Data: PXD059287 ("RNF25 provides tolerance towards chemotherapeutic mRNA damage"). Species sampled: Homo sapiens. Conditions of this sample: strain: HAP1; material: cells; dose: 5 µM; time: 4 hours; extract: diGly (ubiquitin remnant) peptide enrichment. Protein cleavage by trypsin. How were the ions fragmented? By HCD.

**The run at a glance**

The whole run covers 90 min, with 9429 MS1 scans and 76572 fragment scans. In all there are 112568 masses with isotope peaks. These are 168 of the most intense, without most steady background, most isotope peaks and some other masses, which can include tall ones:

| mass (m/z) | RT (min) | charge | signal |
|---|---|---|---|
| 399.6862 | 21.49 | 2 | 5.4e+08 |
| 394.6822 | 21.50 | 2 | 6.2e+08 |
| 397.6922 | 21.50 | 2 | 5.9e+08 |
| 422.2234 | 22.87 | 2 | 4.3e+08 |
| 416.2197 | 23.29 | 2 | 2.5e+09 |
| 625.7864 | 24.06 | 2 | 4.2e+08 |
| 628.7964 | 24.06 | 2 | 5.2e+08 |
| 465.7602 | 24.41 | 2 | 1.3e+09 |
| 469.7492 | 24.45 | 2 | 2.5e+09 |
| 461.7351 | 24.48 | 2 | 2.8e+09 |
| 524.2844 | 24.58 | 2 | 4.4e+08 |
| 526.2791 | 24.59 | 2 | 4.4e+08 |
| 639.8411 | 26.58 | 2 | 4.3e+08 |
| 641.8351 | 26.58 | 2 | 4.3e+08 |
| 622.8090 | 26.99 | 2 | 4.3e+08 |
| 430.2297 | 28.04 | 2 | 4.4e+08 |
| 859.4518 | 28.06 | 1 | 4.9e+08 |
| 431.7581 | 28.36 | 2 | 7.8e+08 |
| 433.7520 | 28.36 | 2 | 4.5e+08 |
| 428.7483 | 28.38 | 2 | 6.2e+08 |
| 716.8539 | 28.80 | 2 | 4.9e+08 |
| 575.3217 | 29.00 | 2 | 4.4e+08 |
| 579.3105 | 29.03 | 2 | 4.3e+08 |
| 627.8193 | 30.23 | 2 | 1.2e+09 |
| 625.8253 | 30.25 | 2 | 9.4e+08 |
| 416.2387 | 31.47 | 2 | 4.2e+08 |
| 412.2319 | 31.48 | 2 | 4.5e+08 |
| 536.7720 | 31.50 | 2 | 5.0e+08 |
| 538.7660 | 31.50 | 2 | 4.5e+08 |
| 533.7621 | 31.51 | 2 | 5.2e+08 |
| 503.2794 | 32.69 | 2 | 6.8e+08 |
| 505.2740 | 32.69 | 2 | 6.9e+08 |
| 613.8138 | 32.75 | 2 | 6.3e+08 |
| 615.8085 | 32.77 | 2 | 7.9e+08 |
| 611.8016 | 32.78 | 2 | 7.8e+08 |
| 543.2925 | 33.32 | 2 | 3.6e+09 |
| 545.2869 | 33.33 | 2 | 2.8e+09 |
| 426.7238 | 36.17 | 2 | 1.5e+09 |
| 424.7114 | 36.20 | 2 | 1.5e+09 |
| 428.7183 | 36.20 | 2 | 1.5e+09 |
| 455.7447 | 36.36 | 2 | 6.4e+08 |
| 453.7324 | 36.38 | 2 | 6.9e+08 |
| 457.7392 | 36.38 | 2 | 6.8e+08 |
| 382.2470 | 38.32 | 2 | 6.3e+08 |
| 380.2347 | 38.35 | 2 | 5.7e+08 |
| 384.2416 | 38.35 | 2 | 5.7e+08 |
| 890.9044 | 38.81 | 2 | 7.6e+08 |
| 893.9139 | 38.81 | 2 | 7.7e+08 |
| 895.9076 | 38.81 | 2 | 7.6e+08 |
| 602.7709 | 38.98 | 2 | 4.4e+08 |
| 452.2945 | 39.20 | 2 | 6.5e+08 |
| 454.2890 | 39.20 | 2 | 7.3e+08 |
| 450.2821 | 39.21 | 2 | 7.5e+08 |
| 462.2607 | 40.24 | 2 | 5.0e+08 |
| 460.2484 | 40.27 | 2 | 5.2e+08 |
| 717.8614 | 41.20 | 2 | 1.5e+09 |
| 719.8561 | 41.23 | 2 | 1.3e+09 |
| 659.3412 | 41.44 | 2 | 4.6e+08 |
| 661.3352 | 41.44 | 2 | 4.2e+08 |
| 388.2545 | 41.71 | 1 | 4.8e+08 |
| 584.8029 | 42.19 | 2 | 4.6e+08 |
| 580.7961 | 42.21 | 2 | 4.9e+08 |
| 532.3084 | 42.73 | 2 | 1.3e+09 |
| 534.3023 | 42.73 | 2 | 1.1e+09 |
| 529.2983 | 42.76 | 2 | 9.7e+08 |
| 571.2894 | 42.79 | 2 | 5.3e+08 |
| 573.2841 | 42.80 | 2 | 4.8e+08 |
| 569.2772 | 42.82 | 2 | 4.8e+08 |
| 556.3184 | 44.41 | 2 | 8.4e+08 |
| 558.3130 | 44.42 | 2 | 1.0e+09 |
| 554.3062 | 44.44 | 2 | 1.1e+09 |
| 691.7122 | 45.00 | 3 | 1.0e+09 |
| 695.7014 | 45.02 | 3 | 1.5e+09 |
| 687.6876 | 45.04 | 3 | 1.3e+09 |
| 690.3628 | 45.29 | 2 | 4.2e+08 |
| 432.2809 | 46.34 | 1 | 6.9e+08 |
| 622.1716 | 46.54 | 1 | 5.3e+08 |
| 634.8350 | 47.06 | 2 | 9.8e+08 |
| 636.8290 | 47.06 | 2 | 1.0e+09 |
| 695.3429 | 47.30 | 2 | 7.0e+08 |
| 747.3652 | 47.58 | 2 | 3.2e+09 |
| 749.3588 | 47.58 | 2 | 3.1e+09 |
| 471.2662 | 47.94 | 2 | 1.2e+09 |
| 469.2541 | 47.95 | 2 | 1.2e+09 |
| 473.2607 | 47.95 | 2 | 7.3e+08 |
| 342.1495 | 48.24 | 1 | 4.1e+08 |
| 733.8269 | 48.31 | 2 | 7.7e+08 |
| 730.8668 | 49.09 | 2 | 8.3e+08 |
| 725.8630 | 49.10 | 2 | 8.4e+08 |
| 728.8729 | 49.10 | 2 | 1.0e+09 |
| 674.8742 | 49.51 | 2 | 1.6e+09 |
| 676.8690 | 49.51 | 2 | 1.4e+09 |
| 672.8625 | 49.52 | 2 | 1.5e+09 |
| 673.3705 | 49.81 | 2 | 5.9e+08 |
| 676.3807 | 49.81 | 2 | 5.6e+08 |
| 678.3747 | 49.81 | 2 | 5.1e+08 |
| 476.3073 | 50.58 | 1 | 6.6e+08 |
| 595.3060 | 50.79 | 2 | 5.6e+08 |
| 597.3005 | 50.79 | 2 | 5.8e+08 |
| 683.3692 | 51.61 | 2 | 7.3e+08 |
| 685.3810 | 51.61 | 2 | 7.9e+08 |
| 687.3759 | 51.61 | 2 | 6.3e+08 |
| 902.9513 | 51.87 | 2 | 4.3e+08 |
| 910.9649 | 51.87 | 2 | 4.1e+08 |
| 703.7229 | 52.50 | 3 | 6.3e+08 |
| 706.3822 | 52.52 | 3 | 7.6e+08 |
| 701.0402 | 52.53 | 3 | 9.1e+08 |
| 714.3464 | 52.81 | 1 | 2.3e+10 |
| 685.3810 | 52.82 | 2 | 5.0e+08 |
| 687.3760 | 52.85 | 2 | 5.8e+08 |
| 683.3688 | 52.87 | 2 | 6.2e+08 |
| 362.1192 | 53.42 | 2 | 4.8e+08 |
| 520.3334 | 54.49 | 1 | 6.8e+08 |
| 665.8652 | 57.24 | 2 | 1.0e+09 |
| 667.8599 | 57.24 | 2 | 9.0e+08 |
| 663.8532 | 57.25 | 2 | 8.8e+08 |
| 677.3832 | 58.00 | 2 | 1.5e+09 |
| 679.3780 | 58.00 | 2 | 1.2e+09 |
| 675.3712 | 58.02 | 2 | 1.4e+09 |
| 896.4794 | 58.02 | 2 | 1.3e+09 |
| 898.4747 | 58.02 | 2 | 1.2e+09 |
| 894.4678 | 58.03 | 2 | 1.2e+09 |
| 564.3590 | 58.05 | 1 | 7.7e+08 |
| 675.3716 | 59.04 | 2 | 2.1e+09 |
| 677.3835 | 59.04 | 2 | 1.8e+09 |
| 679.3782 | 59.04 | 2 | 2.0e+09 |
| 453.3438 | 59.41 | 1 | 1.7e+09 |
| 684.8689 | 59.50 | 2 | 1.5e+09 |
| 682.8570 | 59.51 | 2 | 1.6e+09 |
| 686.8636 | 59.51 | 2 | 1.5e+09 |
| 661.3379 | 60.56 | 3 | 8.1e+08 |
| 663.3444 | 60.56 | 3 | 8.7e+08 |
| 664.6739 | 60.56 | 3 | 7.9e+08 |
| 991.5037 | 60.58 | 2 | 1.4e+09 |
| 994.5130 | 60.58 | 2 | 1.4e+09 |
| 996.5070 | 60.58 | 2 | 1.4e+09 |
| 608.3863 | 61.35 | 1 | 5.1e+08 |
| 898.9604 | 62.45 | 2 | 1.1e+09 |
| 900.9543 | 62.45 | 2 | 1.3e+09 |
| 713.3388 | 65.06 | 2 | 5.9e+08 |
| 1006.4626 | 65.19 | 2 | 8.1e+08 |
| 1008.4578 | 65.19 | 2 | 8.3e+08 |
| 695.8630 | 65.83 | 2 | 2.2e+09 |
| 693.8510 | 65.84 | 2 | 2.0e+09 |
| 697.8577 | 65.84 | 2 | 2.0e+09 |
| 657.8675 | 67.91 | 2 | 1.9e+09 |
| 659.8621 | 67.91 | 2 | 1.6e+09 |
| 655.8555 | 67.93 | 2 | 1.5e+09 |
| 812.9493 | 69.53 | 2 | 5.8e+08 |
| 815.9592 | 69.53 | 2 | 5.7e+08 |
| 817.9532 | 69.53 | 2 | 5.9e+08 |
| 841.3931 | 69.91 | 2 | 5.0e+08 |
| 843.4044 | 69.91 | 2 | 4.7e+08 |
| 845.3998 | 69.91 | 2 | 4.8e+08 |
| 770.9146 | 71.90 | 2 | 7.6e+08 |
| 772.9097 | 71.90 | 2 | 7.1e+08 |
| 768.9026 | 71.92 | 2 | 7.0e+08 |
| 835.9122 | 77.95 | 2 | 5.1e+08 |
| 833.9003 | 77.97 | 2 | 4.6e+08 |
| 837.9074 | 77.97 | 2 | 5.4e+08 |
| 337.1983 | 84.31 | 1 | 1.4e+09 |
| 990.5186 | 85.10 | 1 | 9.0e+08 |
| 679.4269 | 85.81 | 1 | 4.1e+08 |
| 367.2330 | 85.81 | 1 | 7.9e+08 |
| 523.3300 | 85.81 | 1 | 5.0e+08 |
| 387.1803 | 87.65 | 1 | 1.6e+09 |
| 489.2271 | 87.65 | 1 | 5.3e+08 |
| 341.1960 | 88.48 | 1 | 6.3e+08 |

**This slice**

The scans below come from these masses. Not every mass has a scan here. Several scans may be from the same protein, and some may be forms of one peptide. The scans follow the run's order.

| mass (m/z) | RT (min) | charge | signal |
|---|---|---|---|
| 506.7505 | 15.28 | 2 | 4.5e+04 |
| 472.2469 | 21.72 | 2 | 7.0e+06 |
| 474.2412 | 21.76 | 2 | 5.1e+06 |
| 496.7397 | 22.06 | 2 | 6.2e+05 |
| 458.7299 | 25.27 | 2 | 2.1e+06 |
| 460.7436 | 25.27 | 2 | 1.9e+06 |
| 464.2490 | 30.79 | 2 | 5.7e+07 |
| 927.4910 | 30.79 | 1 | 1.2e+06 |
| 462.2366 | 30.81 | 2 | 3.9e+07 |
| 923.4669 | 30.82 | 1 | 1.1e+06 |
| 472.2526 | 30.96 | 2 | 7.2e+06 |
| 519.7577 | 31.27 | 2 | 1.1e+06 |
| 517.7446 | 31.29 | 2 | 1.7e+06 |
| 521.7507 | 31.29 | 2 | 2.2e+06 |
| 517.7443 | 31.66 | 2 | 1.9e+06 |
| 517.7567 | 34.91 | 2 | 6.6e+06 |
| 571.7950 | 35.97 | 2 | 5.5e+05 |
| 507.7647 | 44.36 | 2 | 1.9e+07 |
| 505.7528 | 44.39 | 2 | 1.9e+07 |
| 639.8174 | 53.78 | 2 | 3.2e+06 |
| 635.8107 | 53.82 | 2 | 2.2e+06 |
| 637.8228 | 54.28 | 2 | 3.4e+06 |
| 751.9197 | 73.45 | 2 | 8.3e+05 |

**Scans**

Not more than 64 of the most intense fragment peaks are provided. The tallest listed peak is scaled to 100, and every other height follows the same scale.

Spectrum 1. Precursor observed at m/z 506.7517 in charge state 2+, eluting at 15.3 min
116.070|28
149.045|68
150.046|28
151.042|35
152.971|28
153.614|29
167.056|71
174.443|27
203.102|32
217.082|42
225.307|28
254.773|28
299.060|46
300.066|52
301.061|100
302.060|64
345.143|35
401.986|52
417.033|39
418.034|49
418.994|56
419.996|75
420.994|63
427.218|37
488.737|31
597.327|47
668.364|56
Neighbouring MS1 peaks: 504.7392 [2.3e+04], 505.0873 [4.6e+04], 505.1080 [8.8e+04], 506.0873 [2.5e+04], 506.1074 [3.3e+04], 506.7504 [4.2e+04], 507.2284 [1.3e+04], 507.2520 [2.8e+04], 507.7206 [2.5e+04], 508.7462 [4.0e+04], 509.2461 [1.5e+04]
Sequence: TDQAAVM(+15.99)EK(+4.03) (prob. 0.99)
Source protein: Inactive tyrosine-protein kinase PEAK1 (PEAK1, Q9H792)
Marked peaks: 427.218 [y3] | 597.327 [y5] | 668.364 [y6] | 217.082 [b2] | 345.143 [b3]

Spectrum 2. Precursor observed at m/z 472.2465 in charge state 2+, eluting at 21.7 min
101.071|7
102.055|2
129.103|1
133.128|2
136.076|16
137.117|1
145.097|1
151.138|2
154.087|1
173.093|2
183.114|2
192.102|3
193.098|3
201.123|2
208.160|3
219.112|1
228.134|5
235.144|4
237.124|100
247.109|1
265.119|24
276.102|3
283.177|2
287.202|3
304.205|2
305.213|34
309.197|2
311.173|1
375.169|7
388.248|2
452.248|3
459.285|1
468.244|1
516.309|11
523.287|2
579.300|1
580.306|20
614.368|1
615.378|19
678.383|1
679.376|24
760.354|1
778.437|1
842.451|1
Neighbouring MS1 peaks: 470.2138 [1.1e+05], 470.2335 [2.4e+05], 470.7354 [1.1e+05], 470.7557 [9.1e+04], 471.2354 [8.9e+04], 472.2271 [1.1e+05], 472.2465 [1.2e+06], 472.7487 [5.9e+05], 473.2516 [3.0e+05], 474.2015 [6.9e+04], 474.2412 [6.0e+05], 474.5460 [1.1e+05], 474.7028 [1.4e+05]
Sequence: TYVGAM(+15.99)PGK(+4.03) (prob. 0.99)
Source protein: Lon protease homolog, mitochondrial (LONP1, P36776)
Marked peaks: 151.138 [y1] | 208.160 [y2] | 305.213 [y3] | 452.248 [y4] | 523.287 [y5] | 580.306 [y6] | 679.376 [y7] | 265.119 [b2] | 133.128 [y1-H2O] | 287.202 [y3-H2O] | 388.248 [y4-CH4SO] | 459.285 [y5-CH4SO] | 516.309 [y6-CH4SO] | 615.378 [y7-CH4SO] | 778.437 [y8-CH4SO] | 247.109 [b2-H2O] | 237.124 [a2] | 228.134 [internal-VGA] | 276.102 [internal-GAM(+15.99)] | 375.169 [internal-VGAM(+15.99)] | 136.076 [imm Y]

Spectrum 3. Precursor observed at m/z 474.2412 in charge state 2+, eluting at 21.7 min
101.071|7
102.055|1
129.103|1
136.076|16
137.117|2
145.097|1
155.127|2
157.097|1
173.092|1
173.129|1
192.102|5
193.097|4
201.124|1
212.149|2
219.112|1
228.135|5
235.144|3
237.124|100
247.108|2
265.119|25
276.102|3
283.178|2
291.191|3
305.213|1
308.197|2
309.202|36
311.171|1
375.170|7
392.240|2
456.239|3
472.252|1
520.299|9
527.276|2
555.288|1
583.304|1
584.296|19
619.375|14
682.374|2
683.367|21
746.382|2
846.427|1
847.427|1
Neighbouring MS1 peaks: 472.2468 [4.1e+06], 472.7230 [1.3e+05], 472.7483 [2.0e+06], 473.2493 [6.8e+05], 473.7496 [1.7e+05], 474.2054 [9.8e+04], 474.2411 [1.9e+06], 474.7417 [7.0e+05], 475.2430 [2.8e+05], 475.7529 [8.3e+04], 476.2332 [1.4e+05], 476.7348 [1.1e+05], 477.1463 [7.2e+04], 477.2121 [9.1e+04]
Compared with scan 2, this peptide measures about 3.99 Da heavier. The peaks in common include that scan's b2. Shifted by that mass: scan 2's y1 to 155.127, y2 to 212.149, y3 to 309.202, y4 to 456.239, y5 to 527.276.
Sequence: TYVGAM(+15.99)PGK(+8.01) (prob. 0.99)
Source protein: Lon protease homolog, mitochondrial (LONP1, P36776)
Marked peaks: 155.127 [y1] | 212.149 [y2] | 309.202 [y3] | 456.239 [y4] | 527.276 [y5] | 584.296 [y6] | 683.367 [y7] | 846.427 [y8] | 265.119 [b2] | 137.117 [y1-H2O] | 291.191 [y3-H2O] | 392.240 [y4-CH4SO] | 520.299 [y6-CH4SO] | 247.108 [b2-H2O] | 237.124 [a2] | 129.103 [internal-VG-CO] | 157.097 [internal-VG] | 228.135 [internal-VGA] | 276.102 [internal-GAM(+15.99)] | 375.170 [internal-VGAM(+15.99)] | 136.076 [imm Y] | 847.427 [y8 13C]

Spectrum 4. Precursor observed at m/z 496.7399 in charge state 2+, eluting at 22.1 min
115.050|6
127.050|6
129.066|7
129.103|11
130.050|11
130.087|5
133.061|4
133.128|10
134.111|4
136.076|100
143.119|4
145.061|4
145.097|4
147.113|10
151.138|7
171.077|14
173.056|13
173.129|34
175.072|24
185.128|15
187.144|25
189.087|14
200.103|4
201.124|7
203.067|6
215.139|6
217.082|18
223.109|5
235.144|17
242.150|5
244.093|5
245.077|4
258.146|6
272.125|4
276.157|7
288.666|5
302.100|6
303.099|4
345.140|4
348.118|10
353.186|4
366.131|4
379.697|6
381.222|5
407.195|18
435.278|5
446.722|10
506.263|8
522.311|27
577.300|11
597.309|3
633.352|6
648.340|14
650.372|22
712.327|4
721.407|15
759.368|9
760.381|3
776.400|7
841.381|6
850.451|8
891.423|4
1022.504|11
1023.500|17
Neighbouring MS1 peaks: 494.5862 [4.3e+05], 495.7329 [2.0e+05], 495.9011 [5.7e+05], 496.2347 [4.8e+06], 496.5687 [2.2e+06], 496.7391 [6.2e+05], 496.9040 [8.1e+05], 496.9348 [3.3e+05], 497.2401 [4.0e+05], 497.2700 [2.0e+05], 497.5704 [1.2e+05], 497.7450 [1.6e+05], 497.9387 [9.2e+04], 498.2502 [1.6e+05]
Relative to scan 1, the neutral mass is about 20.02 Da lighter. Shared peaks include scan 1's b2 and b3. Moved by the same mass: scan 1's y3 to 407.195, y5 to 577.300, y6 to 648.340.
Sequence: TDQAAVMEK (prob. 0.99)
Source protein: Inactive tyrosine-protein kinase PEAK1 (PEAK1, Q9H792)
Marked peaks: 147.113 [y1] | 276.157 [y2] | 407.195 [y3] | 506.263 [y4] | 577.300 [y5] | 648.340 [y6] | 776.400 [y7] | 891.423 [y8] | 217.082 [b2] | 345.140 [b3] | 129.103 [y1-H2O] | 130.087 [y1-NH3] | 258.146 [y2-H2O] | 759.368 [y7-NH3] | 379.697 [y7-H2O^2+] | 189.087 [a2] | 242.150 [internal-AAV]

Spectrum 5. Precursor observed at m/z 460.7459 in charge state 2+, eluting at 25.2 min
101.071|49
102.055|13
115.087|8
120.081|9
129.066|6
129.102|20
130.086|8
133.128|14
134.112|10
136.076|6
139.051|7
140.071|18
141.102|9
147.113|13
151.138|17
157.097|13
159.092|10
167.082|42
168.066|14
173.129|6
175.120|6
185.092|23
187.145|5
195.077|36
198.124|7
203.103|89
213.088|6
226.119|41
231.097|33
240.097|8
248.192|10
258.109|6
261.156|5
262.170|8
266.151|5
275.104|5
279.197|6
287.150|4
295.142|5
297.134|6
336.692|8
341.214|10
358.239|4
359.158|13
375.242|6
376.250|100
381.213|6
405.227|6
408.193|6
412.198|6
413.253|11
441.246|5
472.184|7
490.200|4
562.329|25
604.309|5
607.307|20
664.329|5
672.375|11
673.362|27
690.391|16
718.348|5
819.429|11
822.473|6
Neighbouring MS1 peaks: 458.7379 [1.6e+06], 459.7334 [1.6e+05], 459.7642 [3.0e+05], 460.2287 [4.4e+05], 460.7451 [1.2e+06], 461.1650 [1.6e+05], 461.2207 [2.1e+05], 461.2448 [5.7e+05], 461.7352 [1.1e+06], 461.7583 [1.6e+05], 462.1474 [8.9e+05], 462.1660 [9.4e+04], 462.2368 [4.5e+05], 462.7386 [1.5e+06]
Sequence: TEQWPQK(+4.03) (prob. 0.99)
Source protein: Mediator of RNA polymerase II transcription subunit 25 (MED25, Q71SY5)
Marked peaks: 151.138 [y1] | 279.197 [y2] | 376.250 [y3] | 562.329 [y4] | 690.391 [y5] | 819.429 [y6] | 231.097 [b2] | 359.158 [b3] | 133.128 [y1-H2O] | 134.112 [y1-NH3] | 262.170 [y2-NH3] | 358.239 [y3-H2O] | 673.362 [y5-NH3] | 213.088 [b2-H2O] | 203.103 [a2] | 412.198 [internal-QWP] | 101.071 [imm Q] | 102.055 [imm E] | 159.092 [imm W]

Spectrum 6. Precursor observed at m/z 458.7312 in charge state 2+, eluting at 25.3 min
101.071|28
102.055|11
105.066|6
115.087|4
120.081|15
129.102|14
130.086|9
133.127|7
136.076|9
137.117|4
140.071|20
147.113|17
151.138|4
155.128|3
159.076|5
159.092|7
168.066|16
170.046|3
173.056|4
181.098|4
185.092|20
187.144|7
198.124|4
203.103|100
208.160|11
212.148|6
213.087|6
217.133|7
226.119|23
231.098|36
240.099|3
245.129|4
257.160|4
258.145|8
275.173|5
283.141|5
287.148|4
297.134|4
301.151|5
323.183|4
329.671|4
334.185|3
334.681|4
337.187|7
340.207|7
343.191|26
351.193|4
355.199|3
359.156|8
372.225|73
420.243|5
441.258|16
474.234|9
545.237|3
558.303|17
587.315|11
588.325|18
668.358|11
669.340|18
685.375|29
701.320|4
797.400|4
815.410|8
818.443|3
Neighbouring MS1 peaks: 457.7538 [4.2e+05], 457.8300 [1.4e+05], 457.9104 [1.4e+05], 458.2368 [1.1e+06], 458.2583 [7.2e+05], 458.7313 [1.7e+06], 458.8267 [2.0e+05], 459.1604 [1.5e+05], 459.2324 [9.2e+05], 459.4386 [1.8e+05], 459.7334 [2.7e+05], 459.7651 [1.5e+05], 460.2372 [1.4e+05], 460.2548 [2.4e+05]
Against scan 5, this peptide measures about 4.03 Da lighter. Recurring here: that scan's b2 and b3. Shifted by that mass: that scan's y1 to 147.113, y2 to 275.173, y3 to 372.225, y4 to 558.303, y6 to 815.410.
Sequence: TEQWPQK (prob. 0.99)
Source protein: Mediator of RNA polymerase II transcription subunit 25 (MED25, Q71SY5)
Marked peaks: 147.113 [y1] | 275.173 [y2] | 372.225 [y3] | 558.303 [y4] | 815.410 [y6] | 231.098 [b2] | 359.156 [b3] | 545.237 [b4] | 129.102 [y1-H2O] | 130.086 [y1-NH3] | 257.160 [y2-H2O] | 258.145 [y2-NH3] | 355.199 [y3-NH3] | 669.340 [y5-NH3] | 797.400 [y6-H2O] | 213.087 [b2-H2O] | 203.103 [a2] | 198.124 [internal-PQ-CO] | 226.119 [internal-PQ] | 101.071 [imm Q] | 102.055 [imm E] | 159.092 [imm W]

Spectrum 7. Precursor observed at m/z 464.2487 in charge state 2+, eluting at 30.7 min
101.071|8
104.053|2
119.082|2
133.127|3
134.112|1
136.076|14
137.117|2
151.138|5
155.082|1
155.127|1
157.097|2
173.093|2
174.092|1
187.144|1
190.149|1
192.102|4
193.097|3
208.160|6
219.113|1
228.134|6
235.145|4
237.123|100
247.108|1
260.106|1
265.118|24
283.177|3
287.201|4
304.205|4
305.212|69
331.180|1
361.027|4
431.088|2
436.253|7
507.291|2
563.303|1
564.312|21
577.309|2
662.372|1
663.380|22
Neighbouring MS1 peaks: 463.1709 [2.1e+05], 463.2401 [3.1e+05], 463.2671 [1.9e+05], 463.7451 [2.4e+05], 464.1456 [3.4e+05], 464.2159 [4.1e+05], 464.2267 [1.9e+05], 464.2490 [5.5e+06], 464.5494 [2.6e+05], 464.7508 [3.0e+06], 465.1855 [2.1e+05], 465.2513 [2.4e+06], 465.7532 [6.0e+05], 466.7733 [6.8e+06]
Compared with scan 2, this peptide measures about 16.00 Da lighter. Shared peaks include scan 2's b2, y1, y2 and y3. Shifted by that mass: that scan's y4 to 436.253, y5 to 507.291, y6 to 564.312, y7 to 663.380.
Sequence: TYVGAMPGK(+4.03) (prob. 0.99)
Source protein: Lon protease homolog, mitochondrial (LONP1, P36776)
Marked peaks: 151.138 [y1] | 208.160 [y2] | 305.212 [y3] | 436.253 [y4] | 507.291 [y5] | 564.312 [y6] | 663.380 [y7] | 265.118 [b2] | 133.127 [y1-H2O] | 134.112 [y1-NH3] | 190.149 [y2-H2O] | 287.201 [y3-H2O] | 247.108 [b2-H2O] | 237.123 [a2] | 155.082 [internal-PG] | 157.097 [internal-VG] | 228.134 [internal-VGA] | 260.106 [internal-GAM] | 104.053 [imm M] | 136.076 [imm Y]

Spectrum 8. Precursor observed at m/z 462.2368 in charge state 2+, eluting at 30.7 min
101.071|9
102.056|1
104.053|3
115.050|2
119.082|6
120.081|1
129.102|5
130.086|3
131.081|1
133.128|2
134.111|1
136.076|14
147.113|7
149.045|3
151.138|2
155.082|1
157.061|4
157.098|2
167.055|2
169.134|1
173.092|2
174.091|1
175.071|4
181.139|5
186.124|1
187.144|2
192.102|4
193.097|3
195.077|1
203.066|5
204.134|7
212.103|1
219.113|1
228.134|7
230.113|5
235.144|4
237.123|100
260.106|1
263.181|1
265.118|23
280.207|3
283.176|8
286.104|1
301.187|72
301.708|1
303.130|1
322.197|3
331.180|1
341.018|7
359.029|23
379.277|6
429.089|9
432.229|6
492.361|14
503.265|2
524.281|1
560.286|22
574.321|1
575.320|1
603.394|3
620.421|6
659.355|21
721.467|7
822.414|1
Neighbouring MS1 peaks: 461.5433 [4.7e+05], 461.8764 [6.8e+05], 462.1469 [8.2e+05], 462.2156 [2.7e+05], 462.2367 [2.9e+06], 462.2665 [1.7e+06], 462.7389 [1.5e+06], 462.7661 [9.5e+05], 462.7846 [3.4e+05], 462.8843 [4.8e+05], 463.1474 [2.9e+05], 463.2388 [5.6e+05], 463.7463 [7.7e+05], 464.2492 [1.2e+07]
Compared with scan 7, this peptide measures about 4.02 Da lighter. Recurring here: that scan's b2. Shifted by that mass: scan 7's y1 to 147.113, y2 to 204.134, y3 to 301.187, y4 to 432.229, y5 to 503.265.
Sequence: TYVGAMPGK (prob. 0.99)
Source protein: Lon protease homolog, mitochondrial (LONP1, P36776)
Marked peaks: 147.113 [y1] | 204.134 [y2] | 301.187 [y3] | 432.229 [y4] | 503.265 [y5] | 560.286 [y6] | 659.355 [y7] | 822.414 [y8] | 265.118 [b2] | 129.102 [y1-H2O] | 130.086 [y1-NH3] | 186.124 [y2-H2O] | 283.176 [y3-H2O] | 237.123 [a2] | 155.082 [internal-PG] | 157.098 [internal-VG] | 228.134 [internal-VGA] | 260.106 [internal-GAM] | 104.053 [imm M] | 136.076 [imm Y]

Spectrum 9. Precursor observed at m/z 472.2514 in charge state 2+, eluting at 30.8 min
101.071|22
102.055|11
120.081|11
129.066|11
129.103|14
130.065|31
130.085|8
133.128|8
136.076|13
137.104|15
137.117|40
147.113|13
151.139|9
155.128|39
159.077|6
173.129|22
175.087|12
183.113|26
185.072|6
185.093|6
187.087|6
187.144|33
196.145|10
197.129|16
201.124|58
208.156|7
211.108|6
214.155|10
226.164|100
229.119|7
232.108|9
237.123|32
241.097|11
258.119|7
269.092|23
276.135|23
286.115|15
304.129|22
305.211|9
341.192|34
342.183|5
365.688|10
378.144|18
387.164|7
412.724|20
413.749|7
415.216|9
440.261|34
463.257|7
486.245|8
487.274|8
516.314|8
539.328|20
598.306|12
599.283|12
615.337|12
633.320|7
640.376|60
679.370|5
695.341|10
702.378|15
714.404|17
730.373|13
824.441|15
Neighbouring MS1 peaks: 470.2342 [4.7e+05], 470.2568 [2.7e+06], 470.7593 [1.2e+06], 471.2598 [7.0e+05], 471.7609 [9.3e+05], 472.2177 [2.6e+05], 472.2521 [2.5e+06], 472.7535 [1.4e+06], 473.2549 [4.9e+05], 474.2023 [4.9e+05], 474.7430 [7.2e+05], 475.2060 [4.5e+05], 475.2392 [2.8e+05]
Sequence: TYVGAM(+15.99)PGK(+4.03) (prob. 0.20); or TGVRDGPNK (prob. 0.15); or other (prob. 0.65)
Source protein: Lon protease homolog, mitochondrial (LONP1, P36776), if the peptide is right
Marked peaks (first sequence): 151.139 [y1] | 208.156 [y2] | 305.211 [y3] | 679.370 [y7] | 133.128 [y1-H2O] | 237.123 [a2] | 136.076 [imm Y]

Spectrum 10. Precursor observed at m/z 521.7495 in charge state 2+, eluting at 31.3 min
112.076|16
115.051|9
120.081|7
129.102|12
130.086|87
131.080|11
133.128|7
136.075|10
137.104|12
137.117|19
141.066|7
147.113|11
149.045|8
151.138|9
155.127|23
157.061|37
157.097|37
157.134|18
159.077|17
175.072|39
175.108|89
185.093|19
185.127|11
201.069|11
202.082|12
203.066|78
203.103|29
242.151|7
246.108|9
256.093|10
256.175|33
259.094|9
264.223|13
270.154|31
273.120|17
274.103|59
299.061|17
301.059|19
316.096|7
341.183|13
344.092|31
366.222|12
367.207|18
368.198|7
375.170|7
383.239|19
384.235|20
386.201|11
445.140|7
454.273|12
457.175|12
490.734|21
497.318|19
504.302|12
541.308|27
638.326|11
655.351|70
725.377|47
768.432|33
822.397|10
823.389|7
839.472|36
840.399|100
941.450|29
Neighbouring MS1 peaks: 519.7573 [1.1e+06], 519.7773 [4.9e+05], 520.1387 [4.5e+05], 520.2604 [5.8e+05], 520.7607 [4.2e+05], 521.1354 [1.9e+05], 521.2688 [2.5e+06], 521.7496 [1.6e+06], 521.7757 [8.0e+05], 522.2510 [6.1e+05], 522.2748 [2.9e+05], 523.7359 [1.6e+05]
Sequence: TTDC[+125.0477]LQTK[+8.0142] (prob. 0.90)
Source protein: Inactive tyrosine-protein kinase PEAK1 (PEAK1, Q9H792)
Marked peaks: 155.127 [y1] | 256.175 [y2] | 384.235 [y3] | 497.318 [y4] | 725.377 [y5] | 840.399 [y6] | 941.450 [y7] | 203.103 [b2] | 137.117 [y1-H2O] | 366.222 [y3-H2O] | 367.207 [y3-NH3] | 822.397 [y6-H2O] | 185.093 [b2-H2O] | 175.108 [a2] | 445.140 [internal-TDC[+125.0477]] | 457.175 [internal-DC[+125.0477]L]

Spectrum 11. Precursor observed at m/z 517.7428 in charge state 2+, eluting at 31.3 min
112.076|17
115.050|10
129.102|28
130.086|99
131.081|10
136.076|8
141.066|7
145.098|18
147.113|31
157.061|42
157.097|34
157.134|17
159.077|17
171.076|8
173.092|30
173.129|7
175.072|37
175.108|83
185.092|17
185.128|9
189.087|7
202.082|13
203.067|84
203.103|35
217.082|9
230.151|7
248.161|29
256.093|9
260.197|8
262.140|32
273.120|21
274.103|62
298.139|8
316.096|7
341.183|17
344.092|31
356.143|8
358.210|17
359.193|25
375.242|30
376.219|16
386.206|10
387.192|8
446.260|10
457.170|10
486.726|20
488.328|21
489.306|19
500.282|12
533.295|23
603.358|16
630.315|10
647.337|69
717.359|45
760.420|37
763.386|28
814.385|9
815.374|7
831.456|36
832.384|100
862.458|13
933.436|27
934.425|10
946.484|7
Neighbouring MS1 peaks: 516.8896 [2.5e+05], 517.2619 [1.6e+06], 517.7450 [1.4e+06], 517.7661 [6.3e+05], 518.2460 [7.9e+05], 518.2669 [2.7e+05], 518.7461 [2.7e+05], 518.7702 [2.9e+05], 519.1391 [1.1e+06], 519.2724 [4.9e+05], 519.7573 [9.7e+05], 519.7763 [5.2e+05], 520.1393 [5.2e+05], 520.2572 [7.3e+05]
Against scan 10, this peptide measures about 8.01 Da lighter. Recurring here: scan 10's b2. Moved by the same mass: scan 10's y1 to 147.113, y2 to 248.161, y3 to 376.219, y4 to 489.306, y5 to 717.359.
Sequence: TTDC[+125.0477]LQTK (prob. 0.90)
Source protein: Inactive tyrosine-protein kinase PEAK1 (PEAK1, Q9H792)
Marked peaks: 147.113 [y1] | 248.161 [y2] | 376.219 [y3] | 489.306 [y4] | 717.359 [y5] | 832.384 [y6] | 933.436 [y7] | 203.103 [b2] | 129.102 [y1-H2O] | 130.086 [y1-NH3] | 230.151 [y2-H2O] | 358.210 [y3-H2O] | 359.193 [y3-NH3] | 814.385 [y6-H2O] | 185.092 [b2-H2O] | 175.108 [a2]
Probably mixed in: SDALNSAIDK, charge 2, m/z 517.26; its peaks: 203.067 [b2] | 262.140 [y2] | 274.103 [b3] | 446.260 [y4] | 533.295 [y5] | 647.337 [y6] | 760.420 [y7] | 831.456 [y8] | 946.484 [y9]

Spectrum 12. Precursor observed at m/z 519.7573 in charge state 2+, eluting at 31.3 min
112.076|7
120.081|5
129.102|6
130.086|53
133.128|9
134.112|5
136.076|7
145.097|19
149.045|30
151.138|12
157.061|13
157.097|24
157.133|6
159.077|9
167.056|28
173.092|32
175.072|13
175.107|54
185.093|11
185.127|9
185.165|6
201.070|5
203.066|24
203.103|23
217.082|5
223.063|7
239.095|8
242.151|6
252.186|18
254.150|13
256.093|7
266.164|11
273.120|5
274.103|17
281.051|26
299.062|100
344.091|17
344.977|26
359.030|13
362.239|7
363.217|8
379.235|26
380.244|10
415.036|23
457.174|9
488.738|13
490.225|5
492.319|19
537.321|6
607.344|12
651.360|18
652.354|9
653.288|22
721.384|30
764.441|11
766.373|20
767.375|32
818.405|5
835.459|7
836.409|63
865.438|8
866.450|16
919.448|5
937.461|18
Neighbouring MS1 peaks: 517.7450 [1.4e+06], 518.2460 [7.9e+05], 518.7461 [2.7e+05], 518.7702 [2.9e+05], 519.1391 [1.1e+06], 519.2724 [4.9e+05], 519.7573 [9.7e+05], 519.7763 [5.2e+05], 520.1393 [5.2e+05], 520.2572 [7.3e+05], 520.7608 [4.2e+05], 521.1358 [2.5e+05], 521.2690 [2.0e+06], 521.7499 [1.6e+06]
Against scan 11, the neutral mass is about 4.03 Da heavier. Recurring here: that scan's b2. Shifted by that mass: scan 11's y1 to 151.138, y2 to 252.186, y3 to 380.244, y5 to 721.384, y6 to 836.409.
Sequence: TTDC[+125.0477]LQTK[+4.0251] (prob. 0.90)
Source protein: Inactive tyrosine-protein kinase PEAK1 (PEAK1, Q9H792)
Marked peaks: 151.138 [y1] | 252.186 [y2] | 380.244 [y3] | 721.384 [y5] | 836.409 [y6] | 937.461 [y7] | 203.103 [b2] | 133.128 [y1-H2O] | 134.112 [y1-NH3] | 363.217 [y3-NH3] | 818.405 [y6-H2O] | 919.448 [y7-H2O] | 185.093 [b2-H2O] | 175.107 [a2] | 457.174 [internal-DC[+125.0477]L]

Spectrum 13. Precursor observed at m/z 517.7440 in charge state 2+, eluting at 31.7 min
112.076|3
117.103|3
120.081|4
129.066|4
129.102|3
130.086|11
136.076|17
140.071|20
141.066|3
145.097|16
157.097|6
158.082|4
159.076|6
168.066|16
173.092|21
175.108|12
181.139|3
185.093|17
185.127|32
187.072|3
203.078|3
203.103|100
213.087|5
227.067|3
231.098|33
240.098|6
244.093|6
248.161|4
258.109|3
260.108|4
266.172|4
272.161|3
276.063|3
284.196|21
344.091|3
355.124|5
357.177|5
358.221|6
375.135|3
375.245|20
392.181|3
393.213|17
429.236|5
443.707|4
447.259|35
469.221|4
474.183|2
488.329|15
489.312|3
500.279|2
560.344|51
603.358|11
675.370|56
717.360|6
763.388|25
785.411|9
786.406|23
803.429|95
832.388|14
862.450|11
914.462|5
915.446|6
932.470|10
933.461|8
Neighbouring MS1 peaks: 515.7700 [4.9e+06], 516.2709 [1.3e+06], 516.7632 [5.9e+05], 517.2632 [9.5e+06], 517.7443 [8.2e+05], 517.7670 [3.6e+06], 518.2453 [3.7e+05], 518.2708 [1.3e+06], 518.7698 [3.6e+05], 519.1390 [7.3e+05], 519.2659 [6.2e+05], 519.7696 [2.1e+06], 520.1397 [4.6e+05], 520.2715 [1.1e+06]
The same precursor as scan 11 and at about the same time. The peaks in common include scan 11's b2, y2, y5 and y6.
Sequence: TTDC[+125.0477]LQTK (prob. 0.90)
Source protein: Inactive tyrosine-protein kinase PEAK1 (PEAK1, Q9H792)
Marked peaks: 248.161 [y2] | 717.360 [y5] | 832.388 [y6] | 203.103 [b2] | 129.102 [y1-H2O] | 130.086 [y1-NH3] | 185.093 [b2-H2O] | 175.108 [a2]

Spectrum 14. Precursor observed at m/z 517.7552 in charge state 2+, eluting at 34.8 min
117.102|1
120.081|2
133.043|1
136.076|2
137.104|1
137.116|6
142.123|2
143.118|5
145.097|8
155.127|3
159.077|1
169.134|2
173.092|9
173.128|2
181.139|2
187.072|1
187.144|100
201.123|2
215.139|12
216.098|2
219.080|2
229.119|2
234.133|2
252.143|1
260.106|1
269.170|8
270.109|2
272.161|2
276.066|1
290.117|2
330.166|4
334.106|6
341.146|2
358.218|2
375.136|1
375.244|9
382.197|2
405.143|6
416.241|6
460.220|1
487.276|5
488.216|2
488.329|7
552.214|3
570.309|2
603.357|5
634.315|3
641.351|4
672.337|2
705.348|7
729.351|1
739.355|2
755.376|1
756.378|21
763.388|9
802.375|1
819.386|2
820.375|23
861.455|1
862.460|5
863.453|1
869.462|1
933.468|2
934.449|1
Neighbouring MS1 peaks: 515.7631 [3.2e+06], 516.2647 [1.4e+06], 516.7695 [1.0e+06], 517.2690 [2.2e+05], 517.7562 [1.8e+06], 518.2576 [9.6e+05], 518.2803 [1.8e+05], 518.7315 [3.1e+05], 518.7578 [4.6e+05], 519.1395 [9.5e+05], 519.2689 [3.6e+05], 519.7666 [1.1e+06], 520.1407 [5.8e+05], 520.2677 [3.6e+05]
Sequence: TLDAM(+15.99)AFNK(+8.01) (prob. 0.99)
Source protein: Beta-hexosaminidase subunit beta (HEXB, P07686)
Marked peaks: 155.127 [y1] | 269.170 [y2] | 416.241 [y3] | 487.276 [y4] | 634.315 [y5] | 705.348 [y6] | 820.375 [y7] | 933.468 [y8] | 215.139 [b2] | 330.166 [b3] | 137.116 [y1-H2O] | 252.143 [y2-NH3] | 570.309 [y5-CH4SO] | 641.351 [y6-CH4SO] | 756.378 [y7-CH4SO] | 869.462 [y8-CH4SO] | 187.144 [a2] | 159.077 [internal-DA-CO] | 187.072 [internal-DA] | 201.123 [internal-LD-CO] | 219.080 [internal-AM(+15.99)] | 229.119 [internal-LD] | 290.117 [internal-AM(+15.99)A] | 334.106 [internal-DAM(+15.99)] | 405.143 [internal-DAM(+15.99)A] | 120.081 [imm F]

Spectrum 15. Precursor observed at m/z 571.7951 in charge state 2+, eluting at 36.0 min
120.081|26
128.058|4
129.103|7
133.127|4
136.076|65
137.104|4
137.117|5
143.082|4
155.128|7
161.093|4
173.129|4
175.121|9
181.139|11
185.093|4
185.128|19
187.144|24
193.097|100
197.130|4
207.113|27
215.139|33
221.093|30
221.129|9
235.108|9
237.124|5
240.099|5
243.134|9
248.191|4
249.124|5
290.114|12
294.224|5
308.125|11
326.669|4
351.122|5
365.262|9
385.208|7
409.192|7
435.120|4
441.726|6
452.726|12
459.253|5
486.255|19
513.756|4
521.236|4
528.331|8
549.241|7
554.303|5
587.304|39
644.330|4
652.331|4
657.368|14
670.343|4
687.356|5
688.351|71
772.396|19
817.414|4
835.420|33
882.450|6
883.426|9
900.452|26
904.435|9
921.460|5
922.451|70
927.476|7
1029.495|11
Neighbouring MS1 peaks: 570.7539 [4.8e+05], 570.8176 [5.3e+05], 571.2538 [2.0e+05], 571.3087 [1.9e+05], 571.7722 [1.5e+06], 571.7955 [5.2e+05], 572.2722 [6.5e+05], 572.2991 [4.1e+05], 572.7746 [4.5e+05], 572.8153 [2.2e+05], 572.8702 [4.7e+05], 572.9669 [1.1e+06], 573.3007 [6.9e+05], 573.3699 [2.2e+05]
Sequence: LEQDEYALR(+6.02) (prob. 0.99)
Source protein: Trifunctional enzyme subunit beta, mitochondrial (HADHB, P55084)
Marked peaks: 181.139 [y1] | 294.224 [y2] | 365.262 [y3] | 528.331 [y4] | 657.368 [y5] | 772.396 [y6] | 900.452 [y7] | 1029.495 [y8] | 243.134 [b2] | 882.450 [y7-H2O] | 883.426 [y7-NH3] | 441.726 [y7-H2O^2+] | 215.139 [a2] | 136.076 [imm Y]

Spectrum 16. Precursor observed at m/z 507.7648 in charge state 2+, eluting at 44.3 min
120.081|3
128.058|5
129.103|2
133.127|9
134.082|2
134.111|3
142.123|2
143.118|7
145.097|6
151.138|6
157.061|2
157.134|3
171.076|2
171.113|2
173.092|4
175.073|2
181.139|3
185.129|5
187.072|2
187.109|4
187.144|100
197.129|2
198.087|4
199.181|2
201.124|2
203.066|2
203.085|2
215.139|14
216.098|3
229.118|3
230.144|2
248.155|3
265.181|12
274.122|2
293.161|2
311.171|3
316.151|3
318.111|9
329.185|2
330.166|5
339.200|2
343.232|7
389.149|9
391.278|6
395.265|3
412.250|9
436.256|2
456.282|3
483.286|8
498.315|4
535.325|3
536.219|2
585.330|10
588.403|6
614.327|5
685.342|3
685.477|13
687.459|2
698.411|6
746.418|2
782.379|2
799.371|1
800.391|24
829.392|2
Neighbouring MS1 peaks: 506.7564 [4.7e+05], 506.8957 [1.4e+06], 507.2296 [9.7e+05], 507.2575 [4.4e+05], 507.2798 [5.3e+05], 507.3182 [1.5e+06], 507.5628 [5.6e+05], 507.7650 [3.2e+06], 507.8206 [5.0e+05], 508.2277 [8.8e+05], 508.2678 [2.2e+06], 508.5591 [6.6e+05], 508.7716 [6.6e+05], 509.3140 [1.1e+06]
Against scan 14, the neutral mass is about 19.98 Da lighter. Shared peaks include that scan's b2 and b3. Moved by the same mass: that scan's y5 to 614.327, y7 to 800.391.
Sequence: TLDAMAFNK(+4.03) (prob. 0.99)
Source protein: Beta-hexosaminidase subunit beta (HEXB, P07686)
Marked peaks: 151.138 [y1] | 265.181 [y2] | 412.250 [y3] | 483.286 [y4] | 614.327 [y5] | 800.391 [y7] | 215.139 [b2] | 330.166 [b3] | 133.127 [y1-H2O] | 134.111 [y1-NH3] | 248.155 [y2-NH3] | 782.379 [y7-H2O] | 197.129 [b2-H2O] | 187.144 [a2] | 187.072 [internal-DA] | 201.124 [internal-LD-CO] | 203.085 [internal-AM] | 229.118 [internal-LD] | 274.122 [internal-AMA] | 318.111 [internal-DAM] | 389.149 [internal-DAMA] | 120.081 [imm F]

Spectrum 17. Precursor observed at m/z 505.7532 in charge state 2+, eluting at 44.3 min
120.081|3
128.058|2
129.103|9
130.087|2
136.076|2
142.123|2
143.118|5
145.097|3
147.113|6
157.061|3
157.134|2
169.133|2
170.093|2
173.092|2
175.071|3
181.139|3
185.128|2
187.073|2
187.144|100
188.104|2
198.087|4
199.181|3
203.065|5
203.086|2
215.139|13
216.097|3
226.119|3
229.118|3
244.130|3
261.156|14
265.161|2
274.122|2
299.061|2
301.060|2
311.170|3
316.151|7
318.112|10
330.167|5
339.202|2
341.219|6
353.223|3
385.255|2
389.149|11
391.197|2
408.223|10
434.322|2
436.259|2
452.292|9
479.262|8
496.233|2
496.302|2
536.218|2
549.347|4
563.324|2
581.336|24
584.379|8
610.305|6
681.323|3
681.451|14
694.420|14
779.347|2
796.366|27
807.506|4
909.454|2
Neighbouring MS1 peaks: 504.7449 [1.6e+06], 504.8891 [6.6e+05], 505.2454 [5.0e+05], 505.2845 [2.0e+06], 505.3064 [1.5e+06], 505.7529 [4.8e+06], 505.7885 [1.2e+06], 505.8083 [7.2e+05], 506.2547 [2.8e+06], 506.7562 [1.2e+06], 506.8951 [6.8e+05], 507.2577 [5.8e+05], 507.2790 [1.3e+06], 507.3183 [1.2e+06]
Relative to scan 16, the neutral mass is about 4.02 Da lighter. The peaks in common include scan 16's b2 and b3. Moved by the same mass: scan 16's y1 to 147.113, y2 to 261.156, y3 to 408.223, y4 to 479.262, y5 to 610.305.
Sequence: TLDAMAFNK (prob. 0.99)
Source protein: Beta-hexosaminidase subunit beta (HEXB, P07686)
Marked peaks: 147.113 [y1] | 261.156 [y2] | 408.223 [y3] | 479.262 [y4] | 610.305 [y5] | 796.366 [y7] | 909.454 [y8] | 215.139 [b2] | 330.167 [b3] | 129.103 [y1-H2O] | 130.087 [y1-NH3] | 244.130 [y2-NH3] | 391.197 [y3-NH3] | 779.347 [y7-NH3] | 187.144 [a2] | 187.073 [internal-DA] | 203.086 [internal-AM] | 229.118 [internal-LD] | 274.122 [internal-AMA] | 318.112 [internal-DAM] | 389.149 [internal-DAMA] | 120.081 [imm F]

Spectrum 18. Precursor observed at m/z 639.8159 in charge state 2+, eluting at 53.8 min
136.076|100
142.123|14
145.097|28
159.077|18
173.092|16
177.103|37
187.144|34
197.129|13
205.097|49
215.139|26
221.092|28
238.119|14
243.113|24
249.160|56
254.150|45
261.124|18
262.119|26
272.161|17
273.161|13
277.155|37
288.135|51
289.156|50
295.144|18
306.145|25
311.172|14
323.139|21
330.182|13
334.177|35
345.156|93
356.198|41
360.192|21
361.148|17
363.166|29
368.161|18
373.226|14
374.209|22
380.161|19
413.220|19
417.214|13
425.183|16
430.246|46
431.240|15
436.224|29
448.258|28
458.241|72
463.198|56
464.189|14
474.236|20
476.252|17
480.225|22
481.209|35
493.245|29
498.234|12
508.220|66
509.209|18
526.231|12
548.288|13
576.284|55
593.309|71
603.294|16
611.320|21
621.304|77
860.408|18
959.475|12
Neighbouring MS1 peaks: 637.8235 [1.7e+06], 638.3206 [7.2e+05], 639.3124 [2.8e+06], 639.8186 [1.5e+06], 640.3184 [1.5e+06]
Sequence: not identified

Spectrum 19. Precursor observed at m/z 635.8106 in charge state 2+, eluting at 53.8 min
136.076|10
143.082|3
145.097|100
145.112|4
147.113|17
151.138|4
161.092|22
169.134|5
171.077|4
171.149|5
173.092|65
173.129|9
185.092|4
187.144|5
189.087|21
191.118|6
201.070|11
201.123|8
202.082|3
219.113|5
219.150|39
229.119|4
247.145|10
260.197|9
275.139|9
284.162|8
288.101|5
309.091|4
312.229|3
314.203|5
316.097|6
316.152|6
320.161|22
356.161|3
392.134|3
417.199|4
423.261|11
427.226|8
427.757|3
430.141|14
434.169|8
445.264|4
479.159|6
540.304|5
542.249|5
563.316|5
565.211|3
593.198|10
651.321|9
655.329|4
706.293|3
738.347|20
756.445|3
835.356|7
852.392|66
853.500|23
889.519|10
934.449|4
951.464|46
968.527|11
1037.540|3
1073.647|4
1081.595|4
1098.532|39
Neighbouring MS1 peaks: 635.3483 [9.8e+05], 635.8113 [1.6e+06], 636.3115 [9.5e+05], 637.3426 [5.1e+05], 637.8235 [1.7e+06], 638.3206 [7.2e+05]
Sequence: TAFVNSC[+125.0477]YIK (prob. 0.90)
Source protein: Large ribosomal subunit protein mL44 (MRPL44, Q9H9J2)
Marked peaks: 147.113 [y1] | 260.197 [y2] | 423.261 [y3] | 651.321 [y4] | 738.347 [y5] | 852.392 [y6] | 951.464 [y7] | 1098.532 [y8] | 173.092 [b2] | 320.161 [b3] | 145.097 [a2] | 191.118 [internal-AF-CO] | 202.082 [internal-NS] | 219.113 [internal-AF] | 219.150 [internal-FV-CO] | 247.145 [internal-FV] | 288.101 [internal-SC[+125.0477]-CO] | 316.097 [internal-SC[+125.0477]] | 430.141 [internal-NSC[+125.0477]] | 479.159 [internal-SC[+125.0477]Y] | 136.076 [imm Y]

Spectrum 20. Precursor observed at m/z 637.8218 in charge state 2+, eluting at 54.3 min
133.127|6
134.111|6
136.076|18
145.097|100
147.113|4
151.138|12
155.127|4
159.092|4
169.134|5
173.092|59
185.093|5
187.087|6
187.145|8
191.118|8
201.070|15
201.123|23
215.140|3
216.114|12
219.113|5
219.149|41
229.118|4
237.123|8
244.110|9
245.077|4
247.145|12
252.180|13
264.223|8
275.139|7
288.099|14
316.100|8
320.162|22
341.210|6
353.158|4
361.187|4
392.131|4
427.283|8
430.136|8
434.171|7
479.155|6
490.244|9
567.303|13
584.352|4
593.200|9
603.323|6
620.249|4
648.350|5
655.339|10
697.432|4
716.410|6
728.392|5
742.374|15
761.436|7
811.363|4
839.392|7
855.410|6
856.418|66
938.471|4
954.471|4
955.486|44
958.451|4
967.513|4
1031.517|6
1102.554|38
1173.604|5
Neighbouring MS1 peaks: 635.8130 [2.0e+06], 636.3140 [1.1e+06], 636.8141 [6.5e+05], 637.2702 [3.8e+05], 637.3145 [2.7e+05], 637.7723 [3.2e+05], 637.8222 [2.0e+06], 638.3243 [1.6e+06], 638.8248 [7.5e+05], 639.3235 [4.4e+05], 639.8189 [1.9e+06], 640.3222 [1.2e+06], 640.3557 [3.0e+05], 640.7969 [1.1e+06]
Relative to scan 19, the neutral mass is about 4.02 Da heavier. Shared peaks include scan 19's b2 and b3. Shifted by that mass: scan 19's y1 to 151.138, y2 to 264.223, y3 to 427.283, y4 to 655.339, y5 to 742.374.
Sequence: TAFVNSC[+125.0477]YIK[+4.0251] (prob. 0.90)
Source protein: Large ribosomal subunit protein mL44 (MRPL44, Q9H9J2)
Marked peaks: 151.138 [y1] | 264.223 [y2] | 427.283 [y3] | 655.339 [y4] | 742.374 [y5] | 856.418 [y6] | 955.486 [y7] | 1102.554 [y8] | 1173.604 [y9] | 173.092 [b2] | 320.162 [b3] | 133.127 [y1-H2O] | 134.111 [y1-NH3] | 839.392 [y6-NH3] | 938.471 [y7-NH3] | 145.097 [a2] | 191.118 [internal-AF-CO] | 219.113 [internal-AF] | 219.149 [internal-FV-CO] | 247.145 [internal-FV] | 361.187 [internal-FVN] | 593.200 [internal-NSC[+125.0477]Y] | 136.076 [imm Y]

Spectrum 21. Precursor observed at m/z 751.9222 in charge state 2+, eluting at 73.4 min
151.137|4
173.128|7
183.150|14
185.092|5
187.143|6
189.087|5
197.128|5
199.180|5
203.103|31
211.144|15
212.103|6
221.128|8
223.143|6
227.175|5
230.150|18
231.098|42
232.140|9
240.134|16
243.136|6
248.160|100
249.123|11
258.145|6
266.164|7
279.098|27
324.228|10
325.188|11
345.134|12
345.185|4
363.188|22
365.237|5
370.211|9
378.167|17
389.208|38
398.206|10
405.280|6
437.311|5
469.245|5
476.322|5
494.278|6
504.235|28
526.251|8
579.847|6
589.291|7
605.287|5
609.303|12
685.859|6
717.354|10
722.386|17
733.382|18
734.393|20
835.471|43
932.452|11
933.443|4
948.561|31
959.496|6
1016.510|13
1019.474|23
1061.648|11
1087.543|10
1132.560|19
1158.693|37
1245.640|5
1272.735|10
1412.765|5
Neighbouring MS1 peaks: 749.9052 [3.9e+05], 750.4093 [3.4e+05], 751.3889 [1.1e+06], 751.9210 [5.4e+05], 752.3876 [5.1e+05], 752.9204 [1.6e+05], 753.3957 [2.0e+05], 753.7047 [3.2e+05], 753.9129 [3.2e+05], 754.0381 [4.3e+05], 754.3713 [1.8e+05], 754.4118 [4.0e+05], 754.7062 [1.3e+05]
Sequence: TENPLILIDEVDK(+4.03) (prob. 0.99)
Source protein: Lon protease homolog, mitochondrial (LONP1, P36776)
Marked peaks: 151.137 [y1] | 266.164 [y2] | 365.237 [y3] | 494.278 [y4] | 609.303 [y5] | 722.386 [y6] | 835.471 [y7] | 948.561 [y8] | 1061.648 [y9] | 1158.693 [y10] | 579.847 [y10^2+] | 1272.735 [y11] | 231.098 [b2] | 345.134 [b3] | 203.103 [a2] | 324.228 [internal-PLI] | 325.188 [internal-NPL] | 437.311 [internal-PLIL]

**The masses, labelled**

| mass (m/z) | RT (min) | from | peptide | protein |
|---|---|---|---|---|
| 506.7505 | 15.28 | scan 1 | TDQAAVM(+15.99)EK(+4.03) | PEAK1 |
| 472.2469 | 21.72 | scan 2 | TYVGAM(+15.99)PGK(+4.03) | LONP1 |
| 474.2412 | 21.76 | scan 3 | TYVGAM(+15.99)PGK(+8.01) | LONP1 |
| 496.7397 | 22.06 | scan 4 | TDQAAVMEK | PEAK1 |
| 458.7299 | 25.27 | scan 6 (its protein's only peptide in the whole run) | TEQWPQK | MED25 (rests on one peptide) |
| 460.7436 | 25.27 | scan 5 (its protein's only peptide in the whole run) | TEQWPQK(+4.03) | MED25 (rests on one peptide) |
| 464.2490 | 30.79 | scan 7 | TYVGAMPGK(+4.03) | LONP1 |
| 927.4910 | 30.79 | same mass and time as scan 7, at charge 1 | TYVGAMPGK(+4.03) | LONP1 |
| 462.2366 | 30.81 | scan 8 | TYVGAMPGK | LONP1 |
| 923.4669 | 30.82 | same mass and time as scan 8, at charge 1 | TYVGAMPGK | LONP1 |
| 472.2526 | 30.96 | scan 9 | TYVGAM(+15.99)PGK(+4.03) (only a guess) | LONP1, if the peptide is right |
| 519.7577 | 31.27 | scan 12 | TTDC[+125.0477]LQTK[+4.0251] | PEAK1 |
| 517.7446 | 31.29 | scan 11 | TTDC[+125.0477]LQTK | PEAK1 |
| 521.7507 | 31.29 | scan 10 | TTDC[+125.0477]LQTK[+8.0142] | PEAK1 |
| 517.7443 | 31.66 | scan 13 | TTDC[+125.0477]LQTK | PEAK1 |
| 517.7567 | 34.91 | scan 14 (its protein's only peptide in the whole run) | TLDAM(+15.99)AFNK(+8.01) | HEXB (rests on one peptide) |
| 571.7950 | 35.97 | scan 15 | LEQDEYALR(+6.02) | HADHB |
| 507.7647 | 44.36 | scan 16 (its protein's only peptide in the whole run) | TLDAMAFNK(+4.03) | HEXB (rests on one peptide) |
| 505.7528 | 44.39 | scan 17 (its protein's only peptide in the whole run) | TLDAMAFNK | HEXB (rests on one peptide) |
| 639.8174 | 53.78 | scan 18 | unknown | - |
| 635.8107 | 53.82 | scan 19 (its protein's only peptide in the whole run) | TAFVNSC[+125.0477]YIK | MRPL44 (rests on one peptide) |
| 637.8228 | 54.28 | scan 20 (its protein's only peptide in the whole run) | TAFVNSC[+125.0477]YIK[+4.0251] | MRPL44 (rests on one peptide) |
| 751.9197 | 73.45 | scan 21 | TENPLILIDEVDK(+4.03) | LONP1 |

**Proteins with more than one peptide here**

- Scans 1, 4, 10, 11, 12 and 13: 2 peptides of Inactive tyrosine-protein kinase PEAK1 (PEAK1, Q9H792). These scans cover residues 682-689 and 1009-1017 of its 1746 residues.
- Scans 2, 3, 7, 8 and 21: 2 peptides of Lon protease homolog, mitochondrial (LONP1, P36776). These scans cover residues 564-572 and 582-594 of its 959 residues. Scan 9 may belong here too.